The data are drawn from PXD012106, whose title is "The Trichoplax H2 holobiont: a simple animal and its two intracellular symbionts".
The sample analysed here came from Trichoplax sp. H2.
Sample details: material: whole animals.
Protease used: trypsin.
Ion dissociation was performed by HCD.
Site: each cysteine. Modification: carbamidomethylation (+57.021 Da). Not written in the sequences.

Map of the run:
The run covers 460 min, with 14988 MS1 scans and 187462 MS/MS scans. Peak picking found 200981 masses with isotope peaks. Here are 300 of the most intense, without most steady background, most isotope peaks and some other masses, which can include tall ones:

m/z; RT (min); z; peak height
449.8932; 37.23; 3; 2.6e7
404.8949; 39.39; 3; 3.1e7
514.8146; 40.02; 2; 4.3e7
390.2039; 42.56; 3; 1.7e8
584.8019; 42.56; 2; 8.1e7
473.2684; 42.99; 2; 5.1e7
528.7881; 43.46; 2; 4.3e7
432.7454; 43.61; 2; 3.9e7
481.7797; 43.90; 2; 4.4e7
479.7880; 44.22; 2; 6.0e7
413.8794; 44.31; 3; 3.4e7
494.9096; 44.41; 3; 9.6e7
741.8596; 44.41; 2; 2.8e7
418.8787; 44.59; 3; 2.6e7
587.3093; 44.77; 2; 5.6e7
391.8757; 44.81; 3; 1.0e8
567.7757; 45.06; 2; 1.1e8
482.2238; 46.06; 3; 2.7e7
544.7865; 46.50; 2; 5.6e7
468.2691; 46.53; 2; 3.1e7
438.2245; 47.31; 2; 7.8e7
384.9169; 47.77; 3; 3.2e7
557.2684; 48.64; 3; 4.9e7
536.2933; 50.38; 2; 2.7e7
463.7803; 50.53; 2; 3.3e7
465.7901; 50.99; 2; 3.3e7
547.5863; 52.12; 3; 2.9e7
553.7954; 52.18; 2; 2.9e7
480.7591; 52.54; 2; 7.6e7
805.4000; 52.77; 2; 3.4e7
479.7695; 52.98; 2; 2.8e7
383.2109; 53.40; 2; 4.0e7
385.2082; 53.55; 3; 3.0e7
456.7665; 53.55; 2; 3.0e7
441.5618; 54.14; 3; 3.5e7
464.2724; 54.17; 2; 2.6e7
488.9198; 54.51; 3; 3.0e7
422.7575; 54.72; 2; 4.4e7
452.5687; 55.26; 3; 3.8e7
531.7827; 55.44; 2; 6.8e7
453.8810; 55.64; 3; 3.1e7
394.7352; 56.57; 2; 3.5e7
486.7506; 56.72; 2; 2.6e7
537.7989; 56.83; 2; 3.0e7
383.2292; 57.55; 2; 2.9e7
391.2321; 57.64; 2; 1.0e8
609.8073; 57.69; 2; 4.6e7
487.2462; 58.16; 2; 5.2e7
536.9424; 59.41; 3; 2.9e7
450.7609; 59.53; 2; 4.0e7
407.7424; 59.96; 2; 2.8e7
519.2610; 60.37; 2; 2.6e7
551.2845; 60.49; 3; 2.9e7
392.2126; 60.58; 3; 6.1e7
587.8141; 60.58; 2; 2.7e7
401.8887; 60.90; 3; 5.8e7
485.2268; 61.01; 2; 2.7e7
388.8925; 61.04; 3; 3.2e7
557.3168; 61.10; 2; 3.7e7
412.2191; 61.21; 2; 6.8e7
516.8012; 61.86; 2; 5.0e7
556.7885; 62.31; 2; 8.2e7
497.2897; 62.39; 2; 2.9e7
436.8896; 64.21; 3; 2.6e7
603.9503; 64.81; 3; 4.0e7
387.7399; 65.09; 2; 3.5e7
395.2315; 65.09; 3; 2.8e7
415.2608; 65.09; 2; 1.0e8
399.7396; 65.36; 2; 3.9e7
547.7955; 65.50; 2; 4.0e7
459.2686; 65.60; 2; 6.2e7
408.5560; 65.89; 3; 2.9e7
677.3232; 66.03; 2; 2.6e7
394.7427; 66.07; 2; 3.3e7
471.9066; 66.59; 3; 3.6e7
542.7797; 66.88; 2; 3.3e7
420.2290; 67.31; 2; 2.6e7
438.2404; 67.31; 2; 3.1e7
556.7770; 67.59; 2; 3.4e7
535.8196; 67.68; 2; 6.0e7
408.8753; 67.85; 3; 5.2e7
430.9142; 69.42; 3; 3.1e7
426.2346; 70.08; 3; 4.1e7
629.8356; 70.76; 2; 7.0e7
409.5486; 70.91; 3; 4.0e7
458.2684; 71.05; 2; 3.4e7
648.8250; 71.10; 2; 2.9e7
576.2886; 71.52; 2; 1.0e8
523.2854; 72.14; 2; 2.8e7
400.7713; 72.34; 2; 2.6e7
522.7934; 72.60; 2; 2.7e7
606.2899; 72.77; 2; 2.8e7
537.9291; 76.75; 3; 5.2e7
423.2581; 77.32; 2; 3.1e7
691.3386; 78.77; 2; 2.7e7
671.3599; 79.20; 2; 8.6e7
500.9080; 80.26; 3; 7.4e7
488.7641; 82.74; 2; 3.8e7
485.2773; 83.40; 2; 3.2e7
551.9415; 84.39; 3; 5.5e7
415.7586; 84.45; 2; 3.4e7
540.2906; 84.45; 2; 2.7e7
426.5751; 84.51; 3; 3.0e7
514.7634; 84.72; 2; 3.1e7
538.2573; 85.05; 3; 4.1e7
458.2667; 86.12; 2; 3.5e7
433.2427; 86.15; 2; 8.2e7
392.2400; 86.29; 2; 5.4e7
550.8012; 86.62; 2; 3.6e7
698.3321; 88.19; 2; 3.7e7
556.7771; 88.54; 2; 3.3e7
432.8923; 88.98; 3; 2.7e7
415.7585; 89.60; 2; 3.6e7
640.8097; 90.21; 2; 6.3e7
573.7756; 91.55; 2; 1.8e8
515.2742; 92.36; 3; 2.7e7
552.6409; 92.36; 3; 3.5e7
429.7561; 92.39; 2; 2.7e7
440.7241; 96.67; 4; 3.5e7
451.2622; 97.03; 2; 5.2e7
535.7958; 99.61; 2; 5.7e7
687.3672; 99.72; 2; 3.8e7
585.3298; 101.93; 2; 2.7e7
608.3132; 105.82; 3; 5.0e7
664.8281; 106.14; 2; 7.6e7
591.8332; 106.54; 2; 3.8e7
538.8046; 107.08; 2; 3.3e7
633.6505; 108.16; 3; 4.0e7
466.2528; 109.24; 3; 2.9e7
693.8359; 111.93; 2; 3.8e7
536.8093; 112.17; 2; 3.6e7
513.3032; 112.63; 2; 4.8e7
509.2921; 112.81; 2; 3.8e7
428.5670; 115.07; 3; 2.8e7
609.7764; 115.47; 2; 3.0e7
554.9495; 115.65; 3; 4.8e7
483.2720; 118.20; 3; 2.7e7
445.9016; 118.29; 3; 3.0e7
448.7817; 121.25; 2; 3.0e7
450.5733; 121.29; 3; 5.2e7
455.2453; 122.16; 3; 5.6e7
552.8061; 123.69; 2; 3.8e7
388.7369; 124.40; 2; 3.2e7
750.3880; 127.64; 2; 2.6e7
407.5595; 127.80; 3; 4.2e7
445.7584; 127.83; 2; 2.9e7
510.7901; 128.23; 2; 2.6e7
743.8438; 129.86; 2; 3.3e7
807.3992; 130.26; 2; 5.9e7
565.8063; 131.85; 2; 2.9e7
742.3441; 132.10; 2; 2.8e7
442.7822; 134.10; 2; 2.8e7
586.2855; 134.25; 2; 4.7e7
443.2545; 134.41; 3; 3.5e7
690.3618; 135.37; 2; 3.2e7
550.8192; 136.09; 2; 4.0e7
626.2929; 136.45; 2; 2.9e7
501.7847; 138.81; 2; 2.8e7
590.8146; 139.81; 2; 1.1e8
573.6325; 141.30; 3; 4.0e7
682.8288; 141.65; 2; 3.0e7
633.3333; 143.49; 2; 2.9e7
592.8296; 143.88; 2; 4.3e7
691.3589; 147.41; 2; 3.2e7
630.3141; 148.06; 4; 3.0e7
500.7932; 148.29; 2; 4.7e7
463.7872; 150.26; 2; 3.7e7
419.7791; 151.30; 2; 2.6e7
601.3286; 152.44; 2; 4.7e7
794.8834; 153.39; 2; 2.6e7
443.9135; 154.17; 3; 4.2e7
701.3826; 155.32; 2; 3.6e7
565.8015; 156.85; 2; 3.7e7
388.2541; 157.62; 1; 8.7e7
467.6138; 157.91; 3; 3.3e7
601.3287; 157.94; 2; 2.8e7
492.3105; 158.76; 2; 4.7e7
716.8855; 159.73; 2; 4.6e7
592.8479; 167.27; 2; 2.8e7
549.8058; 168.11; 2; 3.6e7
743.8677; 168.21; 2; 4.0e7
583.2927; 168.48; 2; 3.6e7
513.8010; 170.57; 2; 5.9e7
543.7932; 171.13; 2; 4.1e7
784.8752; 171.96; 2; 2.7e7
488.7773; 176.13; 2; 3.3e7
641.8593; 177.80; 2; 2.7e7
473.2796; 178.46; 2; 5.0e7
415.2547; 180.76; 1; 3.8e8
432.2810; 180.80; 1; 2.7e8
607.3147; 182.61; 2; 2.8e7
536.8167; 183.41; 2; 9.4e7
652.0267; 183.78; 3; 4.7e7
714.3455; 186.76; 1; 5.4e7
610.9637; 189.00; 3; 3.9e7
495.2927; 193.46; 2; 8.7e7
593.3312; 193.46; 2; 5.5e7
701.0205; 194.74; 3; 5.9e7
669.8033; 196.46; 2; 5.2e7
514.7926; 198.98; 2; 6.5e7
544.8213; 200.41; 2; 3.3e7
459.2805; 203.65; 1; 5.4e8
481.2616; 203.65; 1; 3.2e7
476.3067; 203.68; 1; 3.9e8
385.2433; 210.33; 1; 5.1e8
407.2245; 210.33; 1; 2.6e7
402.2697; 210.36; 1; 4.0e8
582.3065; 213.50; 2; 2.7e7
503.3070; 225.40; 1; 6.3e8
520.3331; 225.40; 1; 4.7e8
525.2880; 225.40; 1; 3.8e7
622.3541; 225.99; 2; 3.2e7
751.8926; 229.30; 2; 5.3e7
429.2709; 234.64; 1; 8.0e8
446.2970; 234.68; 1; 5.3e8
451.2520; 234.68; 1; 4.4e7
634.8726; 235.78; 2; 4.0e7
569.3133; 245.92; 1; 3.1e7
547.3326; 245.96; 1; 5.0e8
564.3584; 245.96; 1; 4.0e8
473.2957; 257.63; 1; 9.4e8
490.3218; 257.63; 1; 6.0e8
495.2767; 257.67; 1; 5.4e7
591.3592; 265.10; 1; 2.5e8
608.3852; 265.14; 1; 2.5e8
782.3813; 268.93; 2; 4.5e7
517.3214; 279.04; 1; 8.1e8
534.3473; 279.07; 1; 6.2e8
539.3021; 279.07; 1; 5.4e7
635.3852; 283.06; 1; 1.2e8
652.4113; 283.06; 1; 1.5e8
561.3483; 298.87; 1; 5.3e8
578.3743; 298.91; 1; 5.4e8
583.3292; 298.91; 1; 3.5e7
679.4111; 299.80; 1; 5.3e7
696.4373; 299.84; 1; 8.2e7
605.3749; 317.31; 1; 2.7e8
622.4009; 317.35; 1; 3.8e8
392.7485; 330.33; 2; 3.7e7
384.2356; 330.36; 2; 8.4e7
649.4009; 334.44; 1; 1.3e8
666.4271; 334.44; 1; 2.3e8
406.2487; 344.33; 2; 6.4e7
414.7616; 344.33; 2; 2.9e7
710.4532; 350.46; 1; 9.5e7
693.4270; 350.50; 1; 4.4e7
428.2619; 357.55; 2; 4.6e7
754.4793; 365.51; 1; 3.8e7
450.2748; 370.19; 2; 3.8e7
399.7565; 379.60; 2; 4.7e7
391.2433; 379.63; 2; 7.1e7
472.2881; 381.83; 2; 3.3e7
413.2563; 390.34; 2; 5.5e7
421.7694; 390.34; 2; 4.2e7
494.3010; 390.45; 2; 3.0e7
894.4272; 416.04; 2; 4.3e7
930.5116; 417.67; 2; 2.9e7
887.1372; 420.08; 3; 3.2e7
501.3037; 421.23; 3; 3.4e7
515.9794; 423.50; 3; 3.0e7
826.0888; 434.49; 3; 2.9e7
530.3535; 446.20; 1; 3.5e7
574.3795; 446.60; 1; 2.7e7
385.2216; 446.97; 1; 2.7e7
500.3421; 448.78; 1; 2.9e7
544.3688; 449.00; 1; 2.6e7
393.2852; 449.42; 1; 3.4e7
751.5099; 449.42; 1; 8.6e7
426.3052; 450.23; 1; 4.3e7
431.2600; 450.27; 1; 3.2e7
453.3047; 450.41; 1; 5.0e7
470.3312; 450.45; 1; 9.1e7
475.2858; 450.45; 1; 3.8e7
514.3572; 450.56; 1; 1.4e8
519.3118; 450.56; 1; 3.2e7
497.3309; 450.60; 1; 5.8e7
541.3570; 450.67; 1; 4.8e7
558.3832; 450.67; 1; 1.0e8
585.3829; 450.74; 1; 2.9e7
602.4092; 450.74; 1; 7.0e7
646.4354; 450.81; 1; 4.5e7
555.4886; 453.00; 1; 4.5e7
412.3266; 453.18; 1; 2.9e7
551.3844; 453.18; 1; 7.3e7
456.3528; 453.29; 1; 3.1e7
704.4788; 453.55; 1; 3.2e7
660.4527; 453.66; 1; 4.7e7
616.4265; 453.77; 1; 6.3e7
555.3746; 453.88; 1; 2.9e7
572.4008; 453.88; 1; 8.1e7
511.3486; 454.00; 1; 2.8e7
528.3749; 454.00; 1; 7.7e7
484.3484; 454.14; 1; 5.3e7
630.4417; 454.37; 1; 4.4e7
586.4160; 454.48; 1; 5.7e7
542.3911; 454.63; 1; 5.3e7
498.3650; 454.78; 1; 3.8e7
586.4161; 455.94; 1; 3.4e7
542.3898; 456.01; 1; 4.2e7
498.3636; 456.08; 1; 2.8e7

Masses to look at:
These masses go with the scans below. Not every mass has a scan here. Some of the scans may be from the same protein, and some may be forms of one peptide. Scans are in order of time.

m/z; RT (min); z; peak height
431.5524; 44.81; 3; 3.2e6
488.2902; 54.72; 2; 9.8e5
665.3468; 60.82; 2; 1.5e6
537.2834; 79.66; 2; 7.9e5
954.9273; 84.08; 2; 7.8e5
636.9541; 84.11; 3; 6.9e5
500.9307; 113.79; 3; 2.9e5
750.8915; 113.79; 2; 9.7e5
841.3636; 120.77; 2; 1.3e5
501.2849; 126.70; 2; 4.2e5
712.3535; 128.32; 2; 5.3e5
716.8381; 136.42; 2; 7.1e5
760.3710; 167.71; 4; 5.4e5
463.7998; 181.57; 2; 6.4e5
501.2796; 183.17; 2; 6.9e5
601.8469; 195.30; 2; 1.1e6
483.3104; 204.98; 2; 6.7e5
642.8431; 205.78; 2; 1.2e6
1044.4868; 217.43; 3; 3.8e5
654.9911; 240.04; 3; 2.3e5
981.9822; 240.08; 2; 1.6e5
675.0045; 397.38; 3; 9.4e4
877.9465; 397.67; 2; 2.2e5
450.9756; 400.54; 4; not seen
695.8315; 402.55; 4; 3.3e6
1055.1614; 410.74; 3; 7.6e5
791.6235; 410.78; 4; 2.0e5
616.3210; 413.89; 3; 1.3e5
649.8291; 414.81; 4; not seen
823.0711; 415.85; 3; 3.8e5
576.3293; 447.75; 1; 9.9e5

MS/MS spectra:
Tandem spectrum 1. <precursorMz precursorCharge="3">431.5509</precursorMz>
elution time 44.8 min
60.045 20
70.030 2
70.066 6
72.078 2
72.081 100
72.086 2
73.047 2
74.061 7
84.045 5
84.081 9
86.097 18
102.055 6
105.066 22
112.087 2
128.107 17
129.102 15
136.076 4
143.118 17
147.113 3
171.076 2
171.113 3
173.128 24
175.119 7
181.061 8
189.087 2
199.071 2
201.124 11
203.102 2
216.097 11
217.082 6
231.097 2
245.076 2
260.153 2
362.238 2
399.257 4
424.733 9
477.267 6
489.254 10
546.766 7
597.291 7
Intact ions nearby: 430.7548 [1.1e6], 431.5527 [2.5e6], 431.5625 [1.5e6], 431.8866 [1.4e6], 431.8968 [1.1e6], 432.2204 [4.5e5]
Matched peaks:
175.12  y1
260.15  y4^2+
424.73  y7^2+
489.25  y8^2+
546.77  y9^2+
597.29  y10^2+
201.12  b2
173.13  a2
171.08  int ST-18
189.09  int ST
199.07  int TD-18
217.08  int TD
245.08  int DE
60.05  Imm-S
72.08  Imm-V
74.06  Imm-T
84.05  Imm-E-18
86.10  Imm-L/I
102.06  Imm-E
112.09  Imm-R-17
Best hit: VTDESLESTRR, 80%
Source protein: Synaptosomal-associated protein (TRIADDRAFT_63490, B3RKY2, Trichoplax adhaerens), if the peptide is right

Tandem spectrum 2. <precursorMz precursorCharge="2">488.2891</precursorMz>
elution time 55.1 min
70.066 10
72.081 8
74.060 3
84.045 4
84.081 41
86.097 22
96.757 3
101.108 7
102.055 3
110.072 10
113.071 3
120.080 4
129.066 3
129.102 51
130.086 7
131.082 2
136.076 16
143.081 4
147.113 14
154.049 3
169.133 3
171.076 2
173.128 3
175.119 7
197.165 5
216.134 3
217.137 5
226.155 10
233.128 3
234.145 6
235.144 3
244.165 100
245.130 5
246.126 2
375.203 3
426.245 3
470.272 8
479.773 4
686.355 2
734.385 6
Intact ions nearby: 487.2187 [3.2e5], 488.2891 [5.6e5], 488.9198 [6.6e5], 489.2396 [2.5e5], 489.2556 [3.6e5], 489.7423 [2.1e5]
Matched peaks:
147.11  y1
234.15  y2
734.39  y7
129.10  y1-18
130.09  y1-17
216.13  y2-18
101.11  a1
479.77  parent-17^2+
72.08  Imm-V
84.08  Imm-K-17
86.10  Imm-L/I
Best hit: KICAVGISK, 90%
Source protein: Exportin-2 (TRIADDRAFT_29181, B3S4T6, Trichoplax adhaerens)

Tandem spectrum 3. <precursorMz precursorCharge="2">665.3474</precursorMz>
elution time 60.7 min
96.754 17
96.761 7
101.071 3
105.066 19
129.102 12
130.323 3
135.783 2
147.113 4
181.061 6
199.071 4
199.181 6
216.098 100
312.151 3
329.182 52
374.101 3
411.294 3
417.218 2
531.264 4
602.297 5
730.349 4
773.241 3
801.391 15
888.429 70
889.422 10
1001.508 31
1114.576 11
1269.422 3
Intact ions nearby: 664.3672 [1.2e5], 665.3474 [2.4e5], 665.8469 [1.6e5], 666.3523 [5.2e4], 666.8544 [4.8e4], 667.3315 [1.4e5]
Matched peaks:
417.22  y3
531.26  y4
602.30  y5
730.35  y6
801.39  y7
888.43  y8
1001.51  y9
1114.58  y10
216.10  b2
329.18  b3
199.07  b2-17
312.15  b3-17
101.07  Imm-Q
Best hit: SQLISAQANNQR, 99%
Source protein: BZIP domain-containing protein (TRIADDRAFT_54834, B3RT45, Trichoplax adhaerens)

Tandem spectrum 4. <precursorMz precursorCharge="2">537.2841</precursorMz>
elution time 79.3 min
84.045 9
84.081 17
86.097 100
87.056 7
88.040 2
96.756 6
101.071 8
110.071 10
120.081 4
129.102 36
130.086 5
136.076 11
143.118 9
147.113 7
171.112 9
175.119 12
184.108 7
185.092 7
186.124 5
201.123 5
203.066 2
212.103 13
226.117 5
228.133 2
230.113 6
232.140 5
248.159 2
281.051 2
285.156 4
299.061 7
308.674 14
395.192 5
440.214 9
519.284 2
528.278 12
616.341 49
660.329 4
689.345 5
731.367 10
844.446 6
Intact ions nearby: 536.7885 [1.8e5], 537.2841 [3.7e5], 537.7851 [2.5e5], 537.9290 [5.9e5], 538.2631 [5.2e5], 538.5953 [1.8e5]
Matched peaks:
175.12  y1
519.28  y5
616.34  y6
308.67  y6^2+
731.37  y7
844.45  y8
230.11  b2
212.10  b2-18
440.21  b4-18
101.07  a1
528.28  parent-18^2+
185.09  int PS
84.05  Imm-Q-17
86.10  Imm-L/I
88.04  Imm-D
Best hit: QTLDPSASVR, 99%
Source protein: Exportin-2 (TRIADDRAFT_29181, B3S4T6, Trichoplax adhaerens)

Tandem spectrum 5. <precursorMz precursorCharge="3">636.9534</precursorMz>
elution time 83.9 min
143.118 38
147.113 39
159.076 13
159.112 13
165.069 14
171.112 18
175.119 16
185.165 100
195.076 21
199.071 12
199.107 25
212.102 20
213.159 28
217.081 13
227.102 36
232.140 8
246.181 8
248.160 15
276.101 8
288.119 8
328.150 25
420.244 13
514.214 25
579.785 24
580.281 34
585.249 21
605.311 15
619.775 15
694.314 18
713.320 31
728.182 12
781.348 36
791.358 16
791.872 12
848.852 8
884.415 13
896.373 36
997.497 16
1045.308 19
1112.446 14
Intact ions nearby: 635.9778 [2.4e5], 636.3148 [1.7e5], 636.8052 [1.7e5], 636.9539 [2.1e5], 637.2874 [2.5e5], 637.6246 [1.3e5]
Matched peaks:
147.11  y1
246.18  y2
420.24  y4
580.28  y5
694.31  y6
781.35  y7
896.37  y8
1112.45  y10
848.85  y16^2+
213.16  b2
185.17  a2
288.12  int ETG
328.15  int PET
514.21  int PETGE
585.25  int PETGEA
Best hit: VIPETGEASEDSNCSSVK, 99%
Source protein: 2-oxoglutarate dehydrogenase, mitochondrial (TRIADDRAFT_23841, B3RW26, Trichoplax adhaerens)

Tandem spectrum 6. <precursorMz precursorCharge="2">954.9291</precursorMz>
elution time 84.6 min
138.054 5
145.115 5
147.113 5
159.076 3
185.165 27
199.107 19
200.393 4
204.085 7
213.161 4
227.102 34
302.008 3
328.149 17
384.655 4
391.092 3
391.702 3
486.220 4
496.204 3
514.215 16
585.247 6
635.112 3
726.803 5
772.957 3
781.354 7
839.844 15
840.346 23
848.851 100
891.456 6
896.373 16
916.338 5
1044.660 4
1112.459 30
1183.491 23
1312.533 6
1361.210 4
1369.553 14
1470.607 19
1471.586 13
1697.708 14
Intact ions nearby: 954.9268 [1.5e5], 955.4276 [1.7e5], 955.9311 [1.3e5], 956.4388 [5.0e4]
Same neutral mass as scan 5, at another charge. Shared peaks include that scan's b2, y1, y7, y8, y10 and y16^2+.
Matched peaks:
147.11  y1
781.35  y7
896.37  y8
1112.46  y10
1183.49  y11
1312.53  y12
1369.55  y13
1470.61  y14
848.85  y16^2+
213.16  b2
726.80  y14-18^2+
839.84  y16-18^2+
840.35  y16-17^2+
1471.59  b14-18
185.17  a2
159.08  int TG
199.11  int PE-28
227.10  int PE
328.15  int PET
514.22  int PETGE
Best hit: VIPETGEASEDSNCSSVK, 99%
Source protein: 2-oxoglutarate dehydrogenase, mitochondrial (TRIADDRAFT_23841, B3RW26, Trichoplax adhaerens)

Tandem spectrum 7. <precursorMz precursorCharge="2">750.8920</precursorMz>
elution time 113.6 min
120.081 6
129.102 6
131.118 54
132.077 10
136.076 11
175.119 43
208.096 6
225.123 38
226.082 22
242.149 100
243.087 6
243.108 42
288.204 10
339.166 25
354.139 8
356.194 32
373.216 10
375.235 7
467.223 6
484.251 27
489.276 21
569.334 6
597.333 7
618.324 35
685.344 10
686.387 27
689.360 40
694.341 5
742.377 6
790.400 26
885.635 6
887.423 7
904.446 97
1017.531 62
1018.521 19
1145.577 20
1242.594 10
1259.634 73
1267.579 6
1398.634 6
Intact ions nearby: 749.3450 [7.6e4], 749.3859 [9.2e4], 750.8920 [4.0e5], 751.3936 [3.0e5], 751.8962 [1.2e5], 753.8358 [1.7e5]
Matched peaks:
175.12  y1
288.20  y2
375.24  y3
489.28  y4
618.32  y5
689.36  y6
790.40  y7
904.45  y8
1017.53  y9
1145.58  y10
1259.63  y11
694.34  y12^2+
242.15  b2
356.19  b3
484.25  b4
597.33  b5
887.42  y8-17
1242.59  y11-17
685.34  y12-18^2+
225.12  b2-17
339.17  b3-17
467.22  b4-17
742.38  parent-17^2+
243.11  int QN
Best hit: LQNQLNTAENSLR, 99%
Source protein: BZIP domain-containing protein (TRIADDRAFT_54834, B3RT45, Trichoplax adhaerens)

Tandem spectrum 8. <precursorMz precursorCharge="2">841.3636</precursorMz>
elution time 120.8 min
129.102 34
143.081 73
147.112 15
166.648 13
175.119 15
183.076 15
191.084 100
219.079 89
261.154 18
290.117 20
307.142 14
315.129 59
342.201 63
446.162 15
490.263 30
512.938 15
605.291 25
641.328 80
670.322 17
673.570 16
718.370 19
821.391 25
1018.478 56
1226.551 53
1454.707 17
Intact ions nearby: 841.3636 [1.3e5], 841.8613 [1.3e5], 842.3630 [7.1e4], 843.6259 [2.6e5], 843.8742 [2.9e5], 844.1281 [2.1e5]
Matched peaks:
147.11  y1
261.15  y2
490.26  y4
605.29  y5
718.37  y6
1018.48  y9
219.08  b2
290.12  b3
129.10  y1-18
191.08  a2
315.13  int AQD
Best hit: SMAQDMGNELDTQNK, 99%
Source protein: Synaptosomal-associated protein (TRIADDRAFT_63490, B3RKY2, Trichoplax adhaerens)

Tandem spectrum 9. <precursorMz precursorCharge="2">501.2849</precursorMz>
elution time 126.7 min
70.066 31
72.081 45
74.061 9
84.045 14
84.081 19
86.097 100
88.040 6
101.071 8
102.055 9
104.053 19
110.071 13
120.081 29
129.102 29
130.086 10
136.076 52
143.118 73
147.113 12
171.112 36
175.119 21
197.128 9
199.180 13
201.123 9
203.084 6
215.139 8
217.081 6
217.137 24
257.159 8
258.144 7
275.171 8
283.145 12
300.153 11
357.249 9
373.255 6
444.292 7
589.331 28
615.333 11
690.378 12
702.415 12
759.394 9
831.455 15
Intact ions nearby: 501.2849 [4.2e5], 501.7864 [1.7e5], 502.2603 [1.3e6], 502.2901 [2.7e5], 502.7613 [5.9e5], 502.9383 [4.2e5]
Matched peaks:
175.12  y1
373.26  y3
589.33  y5
702.42  y6
831.46  y7
171.11  b2
300.15  b3
257.16  y2-17
143.12  a2
201.12  int IS
217.08  int SE
72.08  Imm-V
84.05  Imm-E-18
86.10  Imm-L/I
102.06  Imm-E
Best hit: AVEISEVVR, 99%
Source protein: DNA polymerase V (TRIADDRAFT_54659, B3RSM5, Trichoplax adhaerens)

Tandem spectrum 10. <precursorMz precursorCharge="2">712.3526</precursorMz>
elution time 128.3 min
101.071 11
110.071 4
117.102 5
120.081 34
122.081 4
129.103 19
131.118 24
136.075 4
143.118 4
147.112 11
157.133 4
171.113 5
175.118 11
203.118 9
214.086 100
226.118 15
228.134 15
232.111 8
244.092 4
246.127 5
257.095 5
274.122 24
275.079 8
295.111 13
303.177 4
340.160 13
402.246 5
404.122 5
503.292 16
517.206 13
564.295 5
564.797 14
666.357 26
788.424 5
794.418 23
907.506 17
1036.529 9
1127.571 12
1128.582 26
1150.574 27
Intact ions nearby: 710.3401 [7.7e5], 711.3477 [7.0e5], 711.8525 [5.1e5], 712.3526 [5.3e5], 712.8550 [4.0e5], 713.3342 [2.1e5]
Matched peaks:
175.12  y1
303.18  y2
402.25  y3
503.29  y4
666.36  y5
794.42  y6
907.51  y7
1036.53  y8
1150.57  y9
274.12  b2
517.21  b4
246.13  a2
404.12  int CNE
101.07  Imm-Q
136.08  Imm-Y
Best hit: LCNELQYTVQR, 99%
Source protein: DNA polymerase V (TRIADDRAFT_54659, B3RSM5, Trichoplax adhaerens)

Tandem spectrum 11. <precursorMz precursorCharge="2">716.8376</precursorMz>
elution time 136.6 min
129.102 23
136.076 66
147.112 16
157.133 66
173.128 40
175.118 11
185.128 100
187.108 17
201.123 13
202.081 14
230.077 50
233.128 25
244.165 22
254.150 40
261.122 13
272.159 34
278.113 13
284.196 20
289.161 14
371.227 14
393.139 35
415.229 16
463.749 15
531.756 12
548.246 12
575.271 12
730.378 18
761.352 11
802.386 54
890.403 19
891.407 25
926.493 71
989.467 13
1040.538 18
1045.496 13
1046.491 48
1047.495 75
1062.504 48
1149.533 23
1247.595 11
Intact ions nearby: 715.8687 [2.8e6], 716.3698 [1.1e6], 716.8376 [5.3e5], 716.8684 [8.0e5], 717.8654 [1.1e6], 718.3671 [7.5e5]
Matched peaks:
147.11  y1
244.17  y2
415.23  y4
730.38  y7
926.49  y9
463.75  y9^2+
1040.54  y10
230.08  b2
393.14  b3
129.10  y1-18
202.08  a2
136.08  Imm-Y
Best hit: NDYNPVSDIGNPK, 99%
Source protein: Exportin-2 (TRIADDRAFT_29181, B3S4T6, Trichoplax adhaerens)

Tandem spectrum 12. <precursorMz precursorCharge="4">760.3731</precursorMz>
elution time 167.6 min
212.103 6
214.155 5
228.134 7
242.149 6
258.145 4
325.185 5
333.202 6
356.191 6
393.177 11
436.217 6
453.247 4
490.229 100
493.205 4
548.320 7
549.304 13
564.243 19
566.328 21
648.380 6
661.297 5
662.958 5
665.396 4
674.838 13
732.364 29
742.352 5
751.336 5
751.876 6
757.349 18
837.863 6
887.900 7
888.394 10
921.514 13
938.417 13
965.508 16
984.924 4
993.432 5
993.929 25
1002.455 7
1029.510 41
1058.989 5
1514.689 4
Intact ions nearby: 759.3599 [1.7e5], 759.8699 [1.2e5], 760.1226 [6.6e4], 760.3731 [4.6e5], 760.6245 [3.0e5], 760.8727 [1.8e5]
Matched peaks: none made
Best hit: none found

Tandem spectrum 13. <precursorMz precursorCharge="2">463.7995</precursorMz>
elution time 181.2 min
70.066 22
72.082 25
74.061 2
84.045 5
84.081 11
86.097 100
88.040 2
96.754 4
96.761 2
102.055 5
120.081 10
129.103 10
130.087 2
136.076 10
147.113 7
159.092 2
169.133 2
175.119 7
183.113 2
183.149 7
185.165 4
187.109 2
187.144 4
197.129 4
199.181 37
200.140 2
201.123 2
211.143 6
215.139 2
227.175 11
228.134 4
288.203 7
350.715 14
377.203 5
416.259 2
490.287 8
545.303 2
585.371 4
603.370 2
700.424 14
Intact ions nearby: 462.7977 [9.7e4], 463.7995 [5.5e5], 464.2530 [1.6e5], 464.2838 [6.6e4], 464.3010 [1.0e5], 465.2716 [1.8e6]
Matched peaks:
147.11  y1
377.20  y3
490.29  y4
603.37  y5
700.42  y6
350.72  y6^2+
227.18  b2
129.10  y1-18
130.09  y1-17
199.18  a2
183.15  int LP-28
187.14  int LT-28
197.13  int LT-18
211.14  int LP
215.14  int LT
70.07  Imm-P
74.06  Imm-T
84.05  Imm-E-18
84.08  Imm-K-17
86.10  Imm-L/I
102.06  Imm-E
Best hit: ILPLLTEK, 99%
Source protein: Exportin-2 (TRIADDRAFT_29181, B3S4T6, Trichoplax adhaerens)

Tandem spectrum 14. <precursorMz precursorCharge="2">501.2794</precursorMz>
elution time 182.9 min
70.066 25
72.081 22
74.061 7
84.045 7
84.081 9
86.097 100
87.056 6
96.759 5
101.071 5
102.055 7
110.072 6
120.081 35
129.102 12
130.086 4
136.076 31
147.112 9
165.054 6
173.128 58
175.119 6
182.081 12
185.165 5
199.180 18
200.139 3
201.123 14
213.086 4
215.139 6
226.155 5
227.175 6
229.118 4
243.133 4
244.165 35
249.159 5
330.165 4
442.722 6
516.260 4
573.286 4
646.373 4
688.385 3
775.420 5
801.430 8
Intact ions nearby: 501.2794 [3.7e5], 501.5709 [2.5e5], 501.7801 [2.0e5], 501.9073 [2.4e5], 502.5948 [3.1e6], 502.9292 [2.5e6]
Matched peaks:
147.11  y1
244.17  y2
801.43  y7
201.12  b2
129.10  y1-18
130.09  y1-17
226.16  y2-18
173.13  a2
199.18  int II-28
213.09  int DP
215.14  int IT
227.18  int II
229.12  int DI
330.17  int ITD
70.07  Imm-P
74.06  Imm-T
84.08  Imm-K-17
86.10  Imm-L/I
Best hit: SITDIIDPK, 90%
Source protein: DNA polymerase V (TRIADDRAFT_54659, B3RSM5, Trichoplax adhaerens)

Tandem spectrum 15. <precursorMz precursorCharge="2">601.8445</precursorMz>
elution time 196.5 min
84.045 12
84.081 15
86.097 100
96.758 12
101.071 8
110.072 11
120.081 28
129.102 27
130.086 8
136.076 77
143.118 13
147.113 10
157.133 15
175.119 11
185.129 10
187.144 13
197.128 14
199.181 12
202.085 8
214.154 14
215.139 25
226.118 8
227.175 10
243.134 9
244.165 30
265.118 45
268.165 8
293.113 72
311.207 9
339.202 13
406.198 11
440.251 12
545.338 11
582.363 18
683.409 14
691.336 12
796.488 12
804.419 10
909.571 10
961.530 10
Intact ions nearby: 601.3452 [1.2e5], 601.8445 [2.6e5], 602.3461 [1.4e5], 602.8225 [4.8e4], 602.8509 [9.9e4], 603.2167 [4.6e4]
Matched peaks:
175.12  y1
545.34  y5
961.53  y9
101.07  a1
214.15  a2
84.05  Imm-Q-17
86.10  Imm-L/I
Best hit: QLSDTISIIGR, 90%
Source protein: Exportin-2 (TRIADDRAFT_29181, B3S4T6, Trichoplax adhaerens)

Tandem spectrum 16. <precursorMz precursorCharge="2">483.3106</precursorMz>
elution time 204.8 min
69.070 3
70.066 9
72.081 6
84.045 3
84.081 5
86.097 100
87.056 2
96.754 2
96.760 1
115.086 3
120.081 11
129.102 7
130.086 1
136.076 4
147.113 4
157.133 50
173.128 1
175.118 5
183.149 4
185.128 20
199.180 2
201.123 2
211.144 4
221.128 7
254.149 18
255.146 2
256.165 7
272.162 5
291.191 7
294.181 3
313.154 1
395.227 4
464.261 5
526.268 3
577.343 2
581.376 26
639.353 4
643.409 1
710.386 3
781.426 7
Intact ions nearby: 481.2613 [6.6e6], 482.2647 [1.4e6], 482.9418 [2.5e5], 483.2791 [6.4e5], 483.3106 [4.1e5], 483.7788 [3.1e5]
Matched peaks:
175.12  y1
581.38  y5
291.19  y5^2+
272.16  b3
255.15  y2-17
254.15  b3-18
173.13  int SI-28
183.15  int IP-28
201.12  int SI
211.14  int IP
70.07  Imm-P
72.08  Imm-V
86.10  Imm-L/I
Best hit: ASIIPLVPR, 85%
Source protein: Exportin-2 (TRIADDRAFT_29181, B3S4T6, Trichoplax adhaerens)
Another precursor seems to contribute: ALAALMTFK, charge 2, m/z 483.28; its peaks: y1 147.11, b2 185.13, b3 256.17, y2 294.18, y3 395.23, y4 526.27, y5 639.35, y6 710.39, y7 781.43

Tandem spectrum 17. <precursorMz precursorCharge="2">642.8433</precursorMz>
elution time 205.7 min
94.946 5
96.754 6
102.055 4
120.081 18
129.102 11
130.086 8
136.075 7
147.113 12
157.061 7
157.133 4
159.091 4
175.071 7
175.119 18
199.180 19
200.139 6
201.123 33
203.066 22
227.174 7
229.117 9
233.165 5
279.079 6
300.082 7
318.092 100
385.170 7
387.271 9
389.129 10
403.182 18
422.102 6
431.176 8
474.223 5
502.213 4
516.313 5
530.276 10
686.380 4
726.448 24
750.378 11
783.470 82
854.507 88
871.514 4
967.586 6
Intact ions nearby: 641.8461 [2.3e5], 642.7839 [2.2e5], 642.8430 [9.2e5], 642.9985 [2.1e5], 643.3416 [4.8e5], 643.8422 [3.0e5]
Matched peaks:
175.12  y1
387.27  y3
516.31  y4
726.45  y6
783.47  y7
854.51  y8
967.59  y9
203.07  b2
318.09  b3
431.18  b4
502.21  b5
300.08  b3-18
175.07  a2
403.18  a4
201.12  int DI-28
229.12  int DI
102.06  Imm-E
Best hit: SDDIAGPIEIVR, 99%
Source protein: Exportin-2 (TRIADDRAFT_29181, B3S4T6, Trichoplax adhaerens)

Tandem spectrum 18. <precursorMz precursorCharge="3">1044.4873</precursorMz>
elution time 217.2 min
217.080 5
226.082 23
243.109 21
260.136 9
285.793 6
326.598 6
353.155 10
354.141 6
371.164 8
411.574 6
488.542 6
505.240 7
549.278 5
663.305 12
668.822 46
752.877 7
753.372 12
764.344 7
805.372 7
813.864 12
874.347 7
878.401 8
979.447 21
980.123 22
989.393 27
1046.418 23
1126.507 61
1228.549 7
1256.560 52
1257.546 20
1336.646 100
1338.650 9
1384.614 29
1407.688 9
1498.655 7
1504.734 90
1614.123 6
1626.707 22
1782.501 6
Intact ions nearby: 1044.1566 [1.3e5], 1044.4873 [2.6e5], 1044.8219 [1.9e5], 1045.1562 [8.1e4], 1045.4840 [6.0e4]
Matched peaks:
505.24  y4
663.31  y6
764.34  y7
878.40  y8
979.45  y9
1126.51  y10
1336.65  y12
668.82  y12^2+
1407.69  y13
1504.73  y14
752.88  y14^2+
217.08  b2
989.39  b8
1046.42  b9
1256.56  b11
1384.61  b12
1498.66  b13
1626.71  b14
813.86  b14^2+
243.11  int QN
371.16  int QNQ
753.37  y14^2+ iso1
Best hit: DTWGEREDGPIQNQPAPIFTNTGTSQDR isolated at M+1, 99%
Source protein: Synaptosomal-associated protein (TRIADDRAFT_63490, B3RKY2, Trichoplax adhaerens)

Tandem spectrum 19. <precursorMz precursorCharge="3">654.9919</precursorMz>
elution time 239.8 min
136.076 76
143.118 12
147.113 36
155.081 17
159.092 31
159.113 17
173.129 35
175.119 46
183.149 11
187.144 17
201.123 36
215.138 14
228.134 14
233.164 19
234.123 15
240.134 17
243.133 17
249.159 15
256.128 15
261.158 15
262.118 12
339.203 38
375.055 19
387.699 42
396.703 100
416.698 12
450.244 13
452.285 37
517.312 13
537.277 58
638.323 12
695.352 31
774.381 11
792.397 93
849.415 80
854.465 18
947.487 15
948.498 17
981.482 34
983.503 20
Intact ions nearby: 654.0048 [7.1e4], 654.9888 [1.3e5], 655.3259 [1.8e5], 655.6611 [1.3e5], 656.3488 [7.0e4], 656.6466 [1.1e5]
Matched peaks:
175.12  y1
450.24  y3
537.28  y4
638.32  y5
695.35  y6
792.40  y7
396.70  y7^2+
849.42  y8
452.29  b5
854.47  b9
983.50  b10
774.38  y7-18
387.70  y7-18^2+
416.70  y8-17^2+
183.15  a2
155.08  int GP
173.13  int SL-28
201.12  int SL
240.13  int PAA
256.13  int PGT
339.20  int PAAV
Best hit: LPAAVSSLDEMGPGTSFQR, 99%
Source protein: 2-oxoglutarate dehydrogenase, mitochondrial (TRIADDRAFT_23841, B3RW26, Trichoplax adhaerens)

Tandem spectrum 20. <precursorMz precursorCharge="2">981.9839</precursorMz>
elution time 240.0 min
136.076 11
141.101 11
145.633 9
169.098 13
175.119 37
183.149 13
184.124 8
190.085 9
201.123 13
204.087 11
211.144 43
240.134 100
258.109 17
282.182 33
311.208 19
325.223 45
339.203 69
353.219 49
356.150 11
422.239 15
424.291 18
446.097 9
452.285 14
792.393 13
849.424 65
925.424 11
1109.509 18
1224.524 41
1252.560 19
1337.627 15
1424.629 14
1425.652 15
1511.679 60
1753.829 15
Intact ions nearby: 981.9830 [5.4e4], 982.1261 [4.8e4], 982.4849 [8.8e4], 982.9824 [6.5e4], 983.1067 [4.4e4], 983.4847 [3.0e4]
Same neutral mass as scan 19, in a different charge state and at about the same time. The peaks in common include scan 19's b5, y1, y7 and y8.
Matched peaks:
175.12  y1
792.39  y7
849.42  y8
1109.51  y10
1224.52  y11
1337.63  y12
1424.63  y13
1511.68  y14
925.42  y18^2+
211.14  b2
282.18  b3
353.22  b4
452.29  b5
183.15  a2
325.22  a4
424.29  a5
141.10  int PA-28
169.10  int PA
201.12  int SL
240.13  int PAA
339.20  int PAAV
Best hit: LPAAVSSLDEMGPGTSFQR, 99%
Source protein: 2-oxoglutarate dehydrogenase, mitochondrial (TRIADDRAFT_23841, B3RW26, Trichoplax adhaerens)

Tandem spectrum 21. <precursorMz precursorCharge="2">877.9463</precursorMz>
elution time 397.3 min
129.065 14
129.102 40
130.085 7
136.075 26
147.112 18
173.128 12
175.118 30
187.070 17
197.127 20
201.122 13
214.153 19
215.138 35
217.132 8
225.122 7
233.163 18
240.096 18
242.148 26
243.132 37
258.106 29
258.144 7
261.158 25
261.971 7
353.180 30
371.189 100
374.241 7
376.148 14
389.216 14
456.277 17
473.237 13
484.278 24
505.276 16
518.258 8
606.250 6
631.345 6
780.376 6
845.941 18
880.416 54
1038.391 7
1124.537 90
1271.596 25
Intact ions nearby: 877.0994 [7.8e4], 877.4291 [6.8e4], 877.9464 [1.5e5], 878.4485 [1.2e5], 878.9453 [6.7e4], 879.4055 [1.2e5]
Matched peaks:
147.11  y1
374.24  y3
505.28  y4
880.42  y7
1124.54  y9
1271.60  y10
243.13  b2
371.19  b3
484.28  b4
631.35  b5
129.10  y1-18
130.09  y1-17
258.14  y2-17
225.12  b2-18
353.18  b3-18
215.14  a2
456.28  a4
214.15  int QL-28
233.16  int LF-28
240.10  int EQ-18
242.15  int QL
258.11  int EQ
261.16  int LF
376.15  int PYD
389.22  int QLF
518.26  int EQLF
606.25  int PYDMV
136.08  Imm-Y
Best hit: IEQLFPFPYDMVQK, 99%
Source protein: 2-oxoglutarate dehydrogenase, mitochondrial (TRIADDRAFT_23841, B3RW26, Trichoplax adhaerens)

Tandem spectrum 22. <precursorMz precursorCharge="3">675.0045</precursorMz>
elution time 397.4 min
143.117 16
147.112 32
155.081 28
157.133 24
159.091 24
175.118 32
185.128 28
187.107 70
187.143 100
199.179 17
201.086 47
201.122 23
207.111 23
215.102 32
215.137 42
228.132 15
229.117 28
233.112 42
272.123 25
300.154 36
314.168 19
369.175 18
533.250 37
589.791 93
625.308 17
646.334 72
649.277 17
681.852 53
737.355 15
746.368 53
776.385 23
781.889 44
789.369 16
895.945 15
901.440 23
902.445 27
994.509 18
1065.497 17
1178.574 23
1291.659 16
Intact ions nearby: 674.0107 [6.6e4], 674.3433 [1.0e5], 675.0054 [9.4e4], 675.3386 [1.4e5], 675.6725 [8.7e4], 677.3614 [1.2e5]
Matched peaks:
233.11  y2
737.36  b6
1065.50  b9
533.25  b9^2+
1178.57  b10
589.79  b10^2+
1291.66  b11
646.33  b11^2+
681.85  b12^2+
746.37  b13^2+
781.89  b14^2+
895.95  b16^2+
215.10  y2-18
272.12  int AEA
300.15  int ALD
314.17  int AEL
Best hit: KDHDIQQAELLAEALDVD, 90%
Source protein: 2-oxoglutarate dehydrogenase, mitochondrial (TRIADDRAFT_23841, B3RW26, Trichoplax adhaerens)

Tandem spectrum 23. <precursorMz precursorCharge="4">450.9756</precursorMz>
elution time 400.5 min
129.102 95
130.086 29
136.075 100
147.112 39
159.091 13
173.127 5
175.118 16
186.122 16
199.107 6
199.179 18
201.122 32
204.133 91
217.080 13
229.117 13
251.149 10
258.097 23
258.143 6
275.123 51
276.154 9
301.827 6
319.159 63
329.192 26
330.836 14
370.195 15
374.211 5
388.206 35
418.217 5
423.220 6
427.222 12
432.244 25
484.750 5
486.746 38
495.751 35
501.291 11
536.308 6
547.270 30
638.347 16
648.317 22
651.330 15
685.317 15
Matched peaks:
147.11  y1
204.13  y2
319.16  y3
432.24  y4
547.27  y5
648.32  y6
275.12  b2
388.21  b3
501.29  b4
251.15  b4^2+
638.35  b5
301.83  b7^3+
495.75  b8^2+
330.84  b8^3+
685.32  b11^2+
129.10  y1-18
130.09  y1-17
186.12  y2-18
370.20  b3-18
486.75  b8-18^2+
201.12  int DI-28
217.08  int TD
229.12  int DI
136.08  Imm-Y
Best hit: HHILHHQSYTDIDGK, 99%
Source protein: 2-oxoglutarate dehydrogenase, mitochondrial (TRIADDRAFT_23841, B3RW26, Trichoplax adhaerens)

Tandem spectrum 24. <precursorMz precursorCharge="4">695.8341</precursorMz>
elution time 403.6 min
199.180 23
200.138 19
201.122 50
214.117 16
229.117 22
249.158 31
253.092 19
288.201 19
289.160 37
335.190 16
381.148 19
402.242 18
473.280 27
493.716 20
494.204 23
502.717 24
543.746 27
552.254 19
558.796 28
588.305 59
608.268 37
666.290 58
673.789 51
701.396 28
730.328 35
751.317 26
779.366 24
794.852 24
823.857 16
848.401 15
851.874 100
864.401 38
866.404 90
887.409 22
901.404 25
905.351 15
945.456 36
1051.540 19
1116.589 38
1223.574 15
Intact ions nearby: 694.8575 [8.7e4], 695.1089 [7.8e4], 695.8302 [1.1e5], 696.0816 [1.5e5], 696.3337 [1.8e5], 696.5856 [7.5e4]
Matched peaks:
288.20  y2
1116.59  y9
558.80  y9^2+
502.72  b8^2+
552.25  b9^2+
493.72  b8-18^2+
494.20  b8-17^2+
543.75  b9-17^2+
823.86  b14-18^2+
730.33  int PANYFH
Best hit: QLHDHNMQVVNCSTPANYFHVLR, 60%
Source protein: 2-oxoglutarate dehydrogenase, mitochondrial (TRIADDRAFT_23841, B3RW26, Trichoplax adhaerens), if the peptide is right
Another precursor seems to contribute: DHQPCIIFMDEIDAIGGR, charge 3, m/z 696.33; its peaks: b2 253.09, y3 289.16, b3 381.15, y4 402.24, y5 473.28, y6 588.31, b6 751.32, b7 864.40, y9 945.46

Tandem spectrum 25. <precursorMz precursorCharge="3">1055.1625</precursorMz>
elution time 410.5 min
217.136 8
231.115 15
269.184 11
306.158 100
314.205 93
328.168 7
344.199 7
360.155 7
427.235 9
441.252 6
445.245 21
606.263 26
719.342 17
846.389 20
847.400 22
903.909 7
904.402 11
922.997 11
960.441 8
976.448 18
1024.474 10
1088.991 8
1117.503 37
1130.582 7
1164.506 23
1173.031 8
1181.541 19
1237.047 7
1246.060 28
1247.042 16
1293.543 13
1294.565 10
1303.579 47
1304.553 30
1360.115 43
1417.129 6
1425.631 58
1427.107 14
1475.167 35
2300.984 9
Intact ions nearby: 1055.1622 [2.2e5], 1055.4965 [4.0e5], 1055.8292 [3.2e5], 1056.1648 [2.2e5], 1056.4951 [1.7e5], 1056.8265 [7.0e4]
Matched peaks:
306.16  y2
606.26  y5
719.34  y6
847.40  y7
976.45  y8
1164.51  y10
1293.54  y11
846.39  y14^2+
903.91  y15^2+
960.44  y16^2+
1024.47  y17^2+
1088.99  y18^2+
1117.50  y19^2+
1181.54  y20^2+
1246.06  y21^2+
1303.58  y22^2+
1360.12  y23^2+
1425.63  y24^2+
1475.17  y25^2+
314.21  b3
445.25  b4
1173.03  y20-17^2+
1237.05  y21-18^2+
1294.57  y22-18^2+
1417.13  y24-17^2+
427.24  b4-18
231.12  int VM
344.20  int LVM
360.16  int MLD
Best hit: TLVMLDEQGEQLDRIEEGMEQINADMR, 99%
Source protein: Synaptosomal-associated protein (TRIADDRAFT_63490, B3RKY2, Trichoplax adhaerens)

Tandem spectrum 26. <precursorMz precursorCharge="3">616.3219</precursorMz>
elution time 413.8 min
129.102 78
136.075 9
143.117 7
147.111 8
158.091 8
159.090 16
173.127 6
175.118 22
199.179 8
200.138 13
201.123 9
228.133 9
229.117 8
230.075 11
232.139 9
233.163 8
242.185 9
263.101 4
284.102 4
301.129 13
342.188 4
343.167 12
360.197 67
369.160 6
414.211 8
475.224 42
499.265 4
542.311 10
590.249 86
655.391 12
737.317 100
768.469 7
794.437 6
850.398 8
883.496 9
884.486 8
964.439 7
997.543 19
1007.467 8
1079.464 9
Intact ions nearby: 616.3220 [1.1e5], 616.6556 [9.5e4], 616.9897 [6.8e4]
Matched peaks:
175.12  y1
232.14  y2
360.20  y3
475.22  y4
590.25  y5
737.32  y6
369.16  y6^2+
850.40  y7
964.44  y8
1079.46  y9
242.19  b2
542.31  b4
655.39  b5
768.47  b6
883.50  b7
997.54  b8
499.27  b8^2+
158.09  y1-17
342.19  y3-18
343.17  y3-17
200.14  int NI-28
201.12  int LD-28
228.13  int NI
229.12  int LD
230.08  int DN
263.10  int FD
301.13  int WN
414.21  int WNI
159.09  Imm-W
Best hit: IKWNILDNLFDDQGR, 99%
Source protein: 2-oxoglutarate dehydrogenase, mitochondrial (TRIADDRAFT_23841, B3RW26, Trichoplax adhaerens)

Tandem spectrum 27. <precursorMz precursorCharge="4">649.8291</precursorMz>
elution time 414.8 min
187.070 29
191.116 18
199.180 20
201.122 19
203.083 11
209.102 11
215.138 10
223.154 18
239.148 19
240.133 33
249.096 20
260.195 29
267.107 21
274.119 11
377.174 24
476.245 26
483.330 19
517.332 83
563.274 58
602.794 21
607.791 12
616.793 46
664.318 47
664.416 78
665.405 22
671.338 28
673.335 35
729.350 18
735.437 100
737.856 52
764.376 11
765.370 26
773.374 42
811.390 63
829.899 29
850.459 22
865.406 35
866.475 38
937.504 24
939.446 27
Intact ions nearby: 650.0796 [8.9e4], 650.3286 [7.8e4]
Matched peaks:
260.20  y2
517.33  y5
735.44  y7
866.48  y8
937.50  y9
483.33  b4
671.34  b12^2+
765.37  b14^2+
829.90  b15^2+
865.41  b16^2+
239.15  b2-18
240.13  b2-17
187.07  int AD
201.12  int SL
203.08  int AM
274.12  int AMA
Best hit: KQLLDDGKADWAMGEAMAFGSLLK isolated at M+1, 90%
Source protein: 2-oxoglutarate dehydrogenase, mitochondrial (TRIADDRAFT_23841, B3RW26, Trichoplax adhaerens)

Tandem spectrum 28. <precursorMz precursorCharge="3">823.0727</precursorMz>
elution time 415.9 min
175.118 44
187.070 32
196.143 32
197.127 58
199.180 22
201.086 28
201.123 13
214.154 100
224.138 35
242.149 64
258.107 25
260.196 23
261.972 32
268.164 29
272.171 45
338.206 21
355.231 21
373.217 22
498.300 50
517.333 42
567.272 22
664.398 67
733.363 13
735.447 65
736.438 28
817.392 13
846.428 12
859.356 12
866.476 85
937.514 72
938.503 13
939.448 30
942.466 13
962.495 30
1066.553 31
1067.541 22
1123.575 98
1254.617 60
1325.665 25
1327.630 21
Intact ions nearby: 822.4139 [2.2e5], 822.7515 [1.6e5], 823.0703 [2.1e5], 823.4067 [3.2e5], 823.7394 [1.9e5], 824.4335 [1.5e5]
Matched peaks:
260.20  y2
517.33  y5
664.40  y6
866.48  y8
937.51  y9
1066.55  y10
1123.58  y11
1254.62  y12
1325.67  y13
242.15  b2
355.23  b3
224.14  b2-18
338.21  b3-17
567.27  b5-18
214.15  a2
817.39  parent-17^3+
187.07  int AD
201.09  int EA
201.12  int SL
258.11  int GEA
Best hit: QLLDDGKADWAMGEAMAFGSLLK, 99%
Source protein: 2-oxoglutarate dehydrogenase, mitochondrial (TRIADDRAFT_23841, B3RW26, Trichoplax adhaerens)

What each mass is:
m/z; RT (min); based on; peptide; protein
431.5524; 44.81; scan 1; VTDESLESTRR (uncertain); Synaptosomal-associated protein (B3RKY2), if the peptide is right
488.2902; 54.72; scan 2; KICAVGISK; Exportin-2 (B3S4T6)
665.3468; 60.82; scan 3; SQLISAQANNQR; BZIP domain-containing protein (B3RT45)
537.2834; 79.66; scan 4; QTLDPSASVR; Exportin-2 (B3S4T6)
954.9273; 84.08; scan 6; VIPETGEASEDSNCSSVK; 2-oxoglutarate dehydrogenase, mitochondrial (B3RW26)
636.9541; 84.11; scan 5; VIPETGEASEDSNCSSVK; 2-oxoglutarate dehydrogenase, mitochondrial (B3RW26)
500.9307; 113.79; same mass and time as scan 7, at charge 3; LQNQLNTAENSLR; BZIP domain-containing protein (B3RT45)
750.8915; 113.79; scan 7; LQNQLNTAENSLR; BZIP domain-containing protein (B3RT45)
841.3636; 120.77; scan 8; SMAQDMGNELDTQNK; Synaptosomal-associated protein (B3RKY2)
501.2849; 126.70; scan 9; AVEISEVVR; DNA polymerase V (B3RSM5)
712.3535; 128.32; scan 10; LCNELQYTVQR; DNA polymerase V (B3RSM5)
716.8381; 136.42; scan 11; NDYNPVSDIGNPK; Exportin-2 (B3S4T6)
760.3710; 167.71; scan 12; unknown; -
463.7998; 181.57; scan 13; ILPLLTEK; Exportin-2 (B3S4T6)
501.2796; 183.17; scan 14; SITDIIDPK; DNA polymerase V (B3RSM5)
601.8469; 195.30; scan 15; QLSDTISIIGR; Exportin-2 (B3S4T6)
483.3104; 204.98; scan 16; ASIIPLVPR; Exportin-2 (B3S4T6)
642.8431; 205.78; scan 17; SDDIAGPIEIVR; Exportin-2 (B3S4T6)
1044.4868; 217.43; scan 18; DTWGEREDGPIQNQPAPIFTNTGTSQDR isolated at M+1; Synaptosomal-associated protein (B3RKY2)
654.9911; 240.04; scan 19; LPAAVSSLDEMGPGTSFQR; 2-oxoglutarate dehydrogenase, mitochondrial (B3RW26)
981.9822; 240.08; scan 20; LPAAVSSLDEMGPGTSFQR; 2-oxoglutarate dehydrogenase, mitochondrial (B3RW26)
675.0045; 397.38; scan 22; KDHDIQQAELLAEALDVD; 2-oxoglutarate dehydrogenase, mitochondrial (B3RW26)
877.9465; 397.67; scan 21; IEQLFPFPYDMVQK; 2-oxoglutarate dehydrogenase, mitochondrial (B3RW26)
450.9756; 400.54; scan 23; HHILHHQSYTDIDGK; 2-oxoglutarate dehydrogenase, mitochondrial (B3RW26)
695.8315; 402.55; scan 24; QLHDHNMQVVNCSTPANYFHVLR (uncertain); 2-oxoglutarate dehydrogenase, mitochondrial (B3RW26), if the peptide is right
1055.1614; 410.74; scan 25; TLVMLDEQGEQLDRIEEGMEQINADMR; Synaptosomal-associated protein (B3RKY2)
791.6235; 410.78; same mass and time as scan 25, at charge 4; TLVMLDEQGEQLDRIEEGMEQINADMR; Synaptosomal-associated protein (B3RKY2)
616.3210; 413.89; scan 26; IKWNILDNLFDDQGR; 2-oxoglutarate dehydrogenase, mitochondrial (B3RW26)
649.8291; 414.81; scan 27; KQLLDDGKADWAMGEAMAFGSLLK isolated at M+1; 2-oxoglutarate dehydrogenase, mitochondrial (B3RW26)
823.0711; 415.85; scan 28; QLLDDGKADWAMGEAMAFGSLLK; 2-oxoglutarate dehydrogenase, mitochondrial (B3RW26)
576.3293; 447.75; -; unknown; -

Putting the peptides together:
- Scans 2, 4, 11, 13, 15, 16 and 17: 7 peptides of Exportin-2 (TRIADDRAFT_29181, B3S4T6, Trichoplax adhaerens). These scans cover residues 17-26, 103-113, 250-261, 470-486, 725-733 and 798-810 of its 855 residues.
- Scans 3 and 7: 2 peptides of BZIP domain-containing protein (TRIADDRAFT_54834, B3RT45, Trichoplax adhaerens). These scans cover residues 318-342 of its 413 residues.
- Scans 5, 6, 19, 20, 21, 22, 23, 26, 27 and 28: 8 peptides of 2-oxoglutarate dehydrogenase, mitochondrial (TRIADDRAFT_23841, B3RW26, Trichoplax adhaerens). These scans cover residues 609-632, 653-682, 834-870, 901-914 and 971-988 of its 988 residues. Scan 24 may belong here too.
- Scans 8, 18 and 25: 3 peptides of Synaptosomal-associated protein (TRIADDRAFT_63490, B3RKY2, Trichoplax adhaerens). These scans cover residues 46-72, 106-133 and 164-178 of its 208 residues. Scan 1 may belong here too.
- Scans 9, 10 and 14: 3 peptides of DNA polymerase V (TRIADDRAFT_54659, B3RSM5, Trichoplax adhaerens). These scans cover residues 62-72, 355-363 and 554-562 of its 942 residues.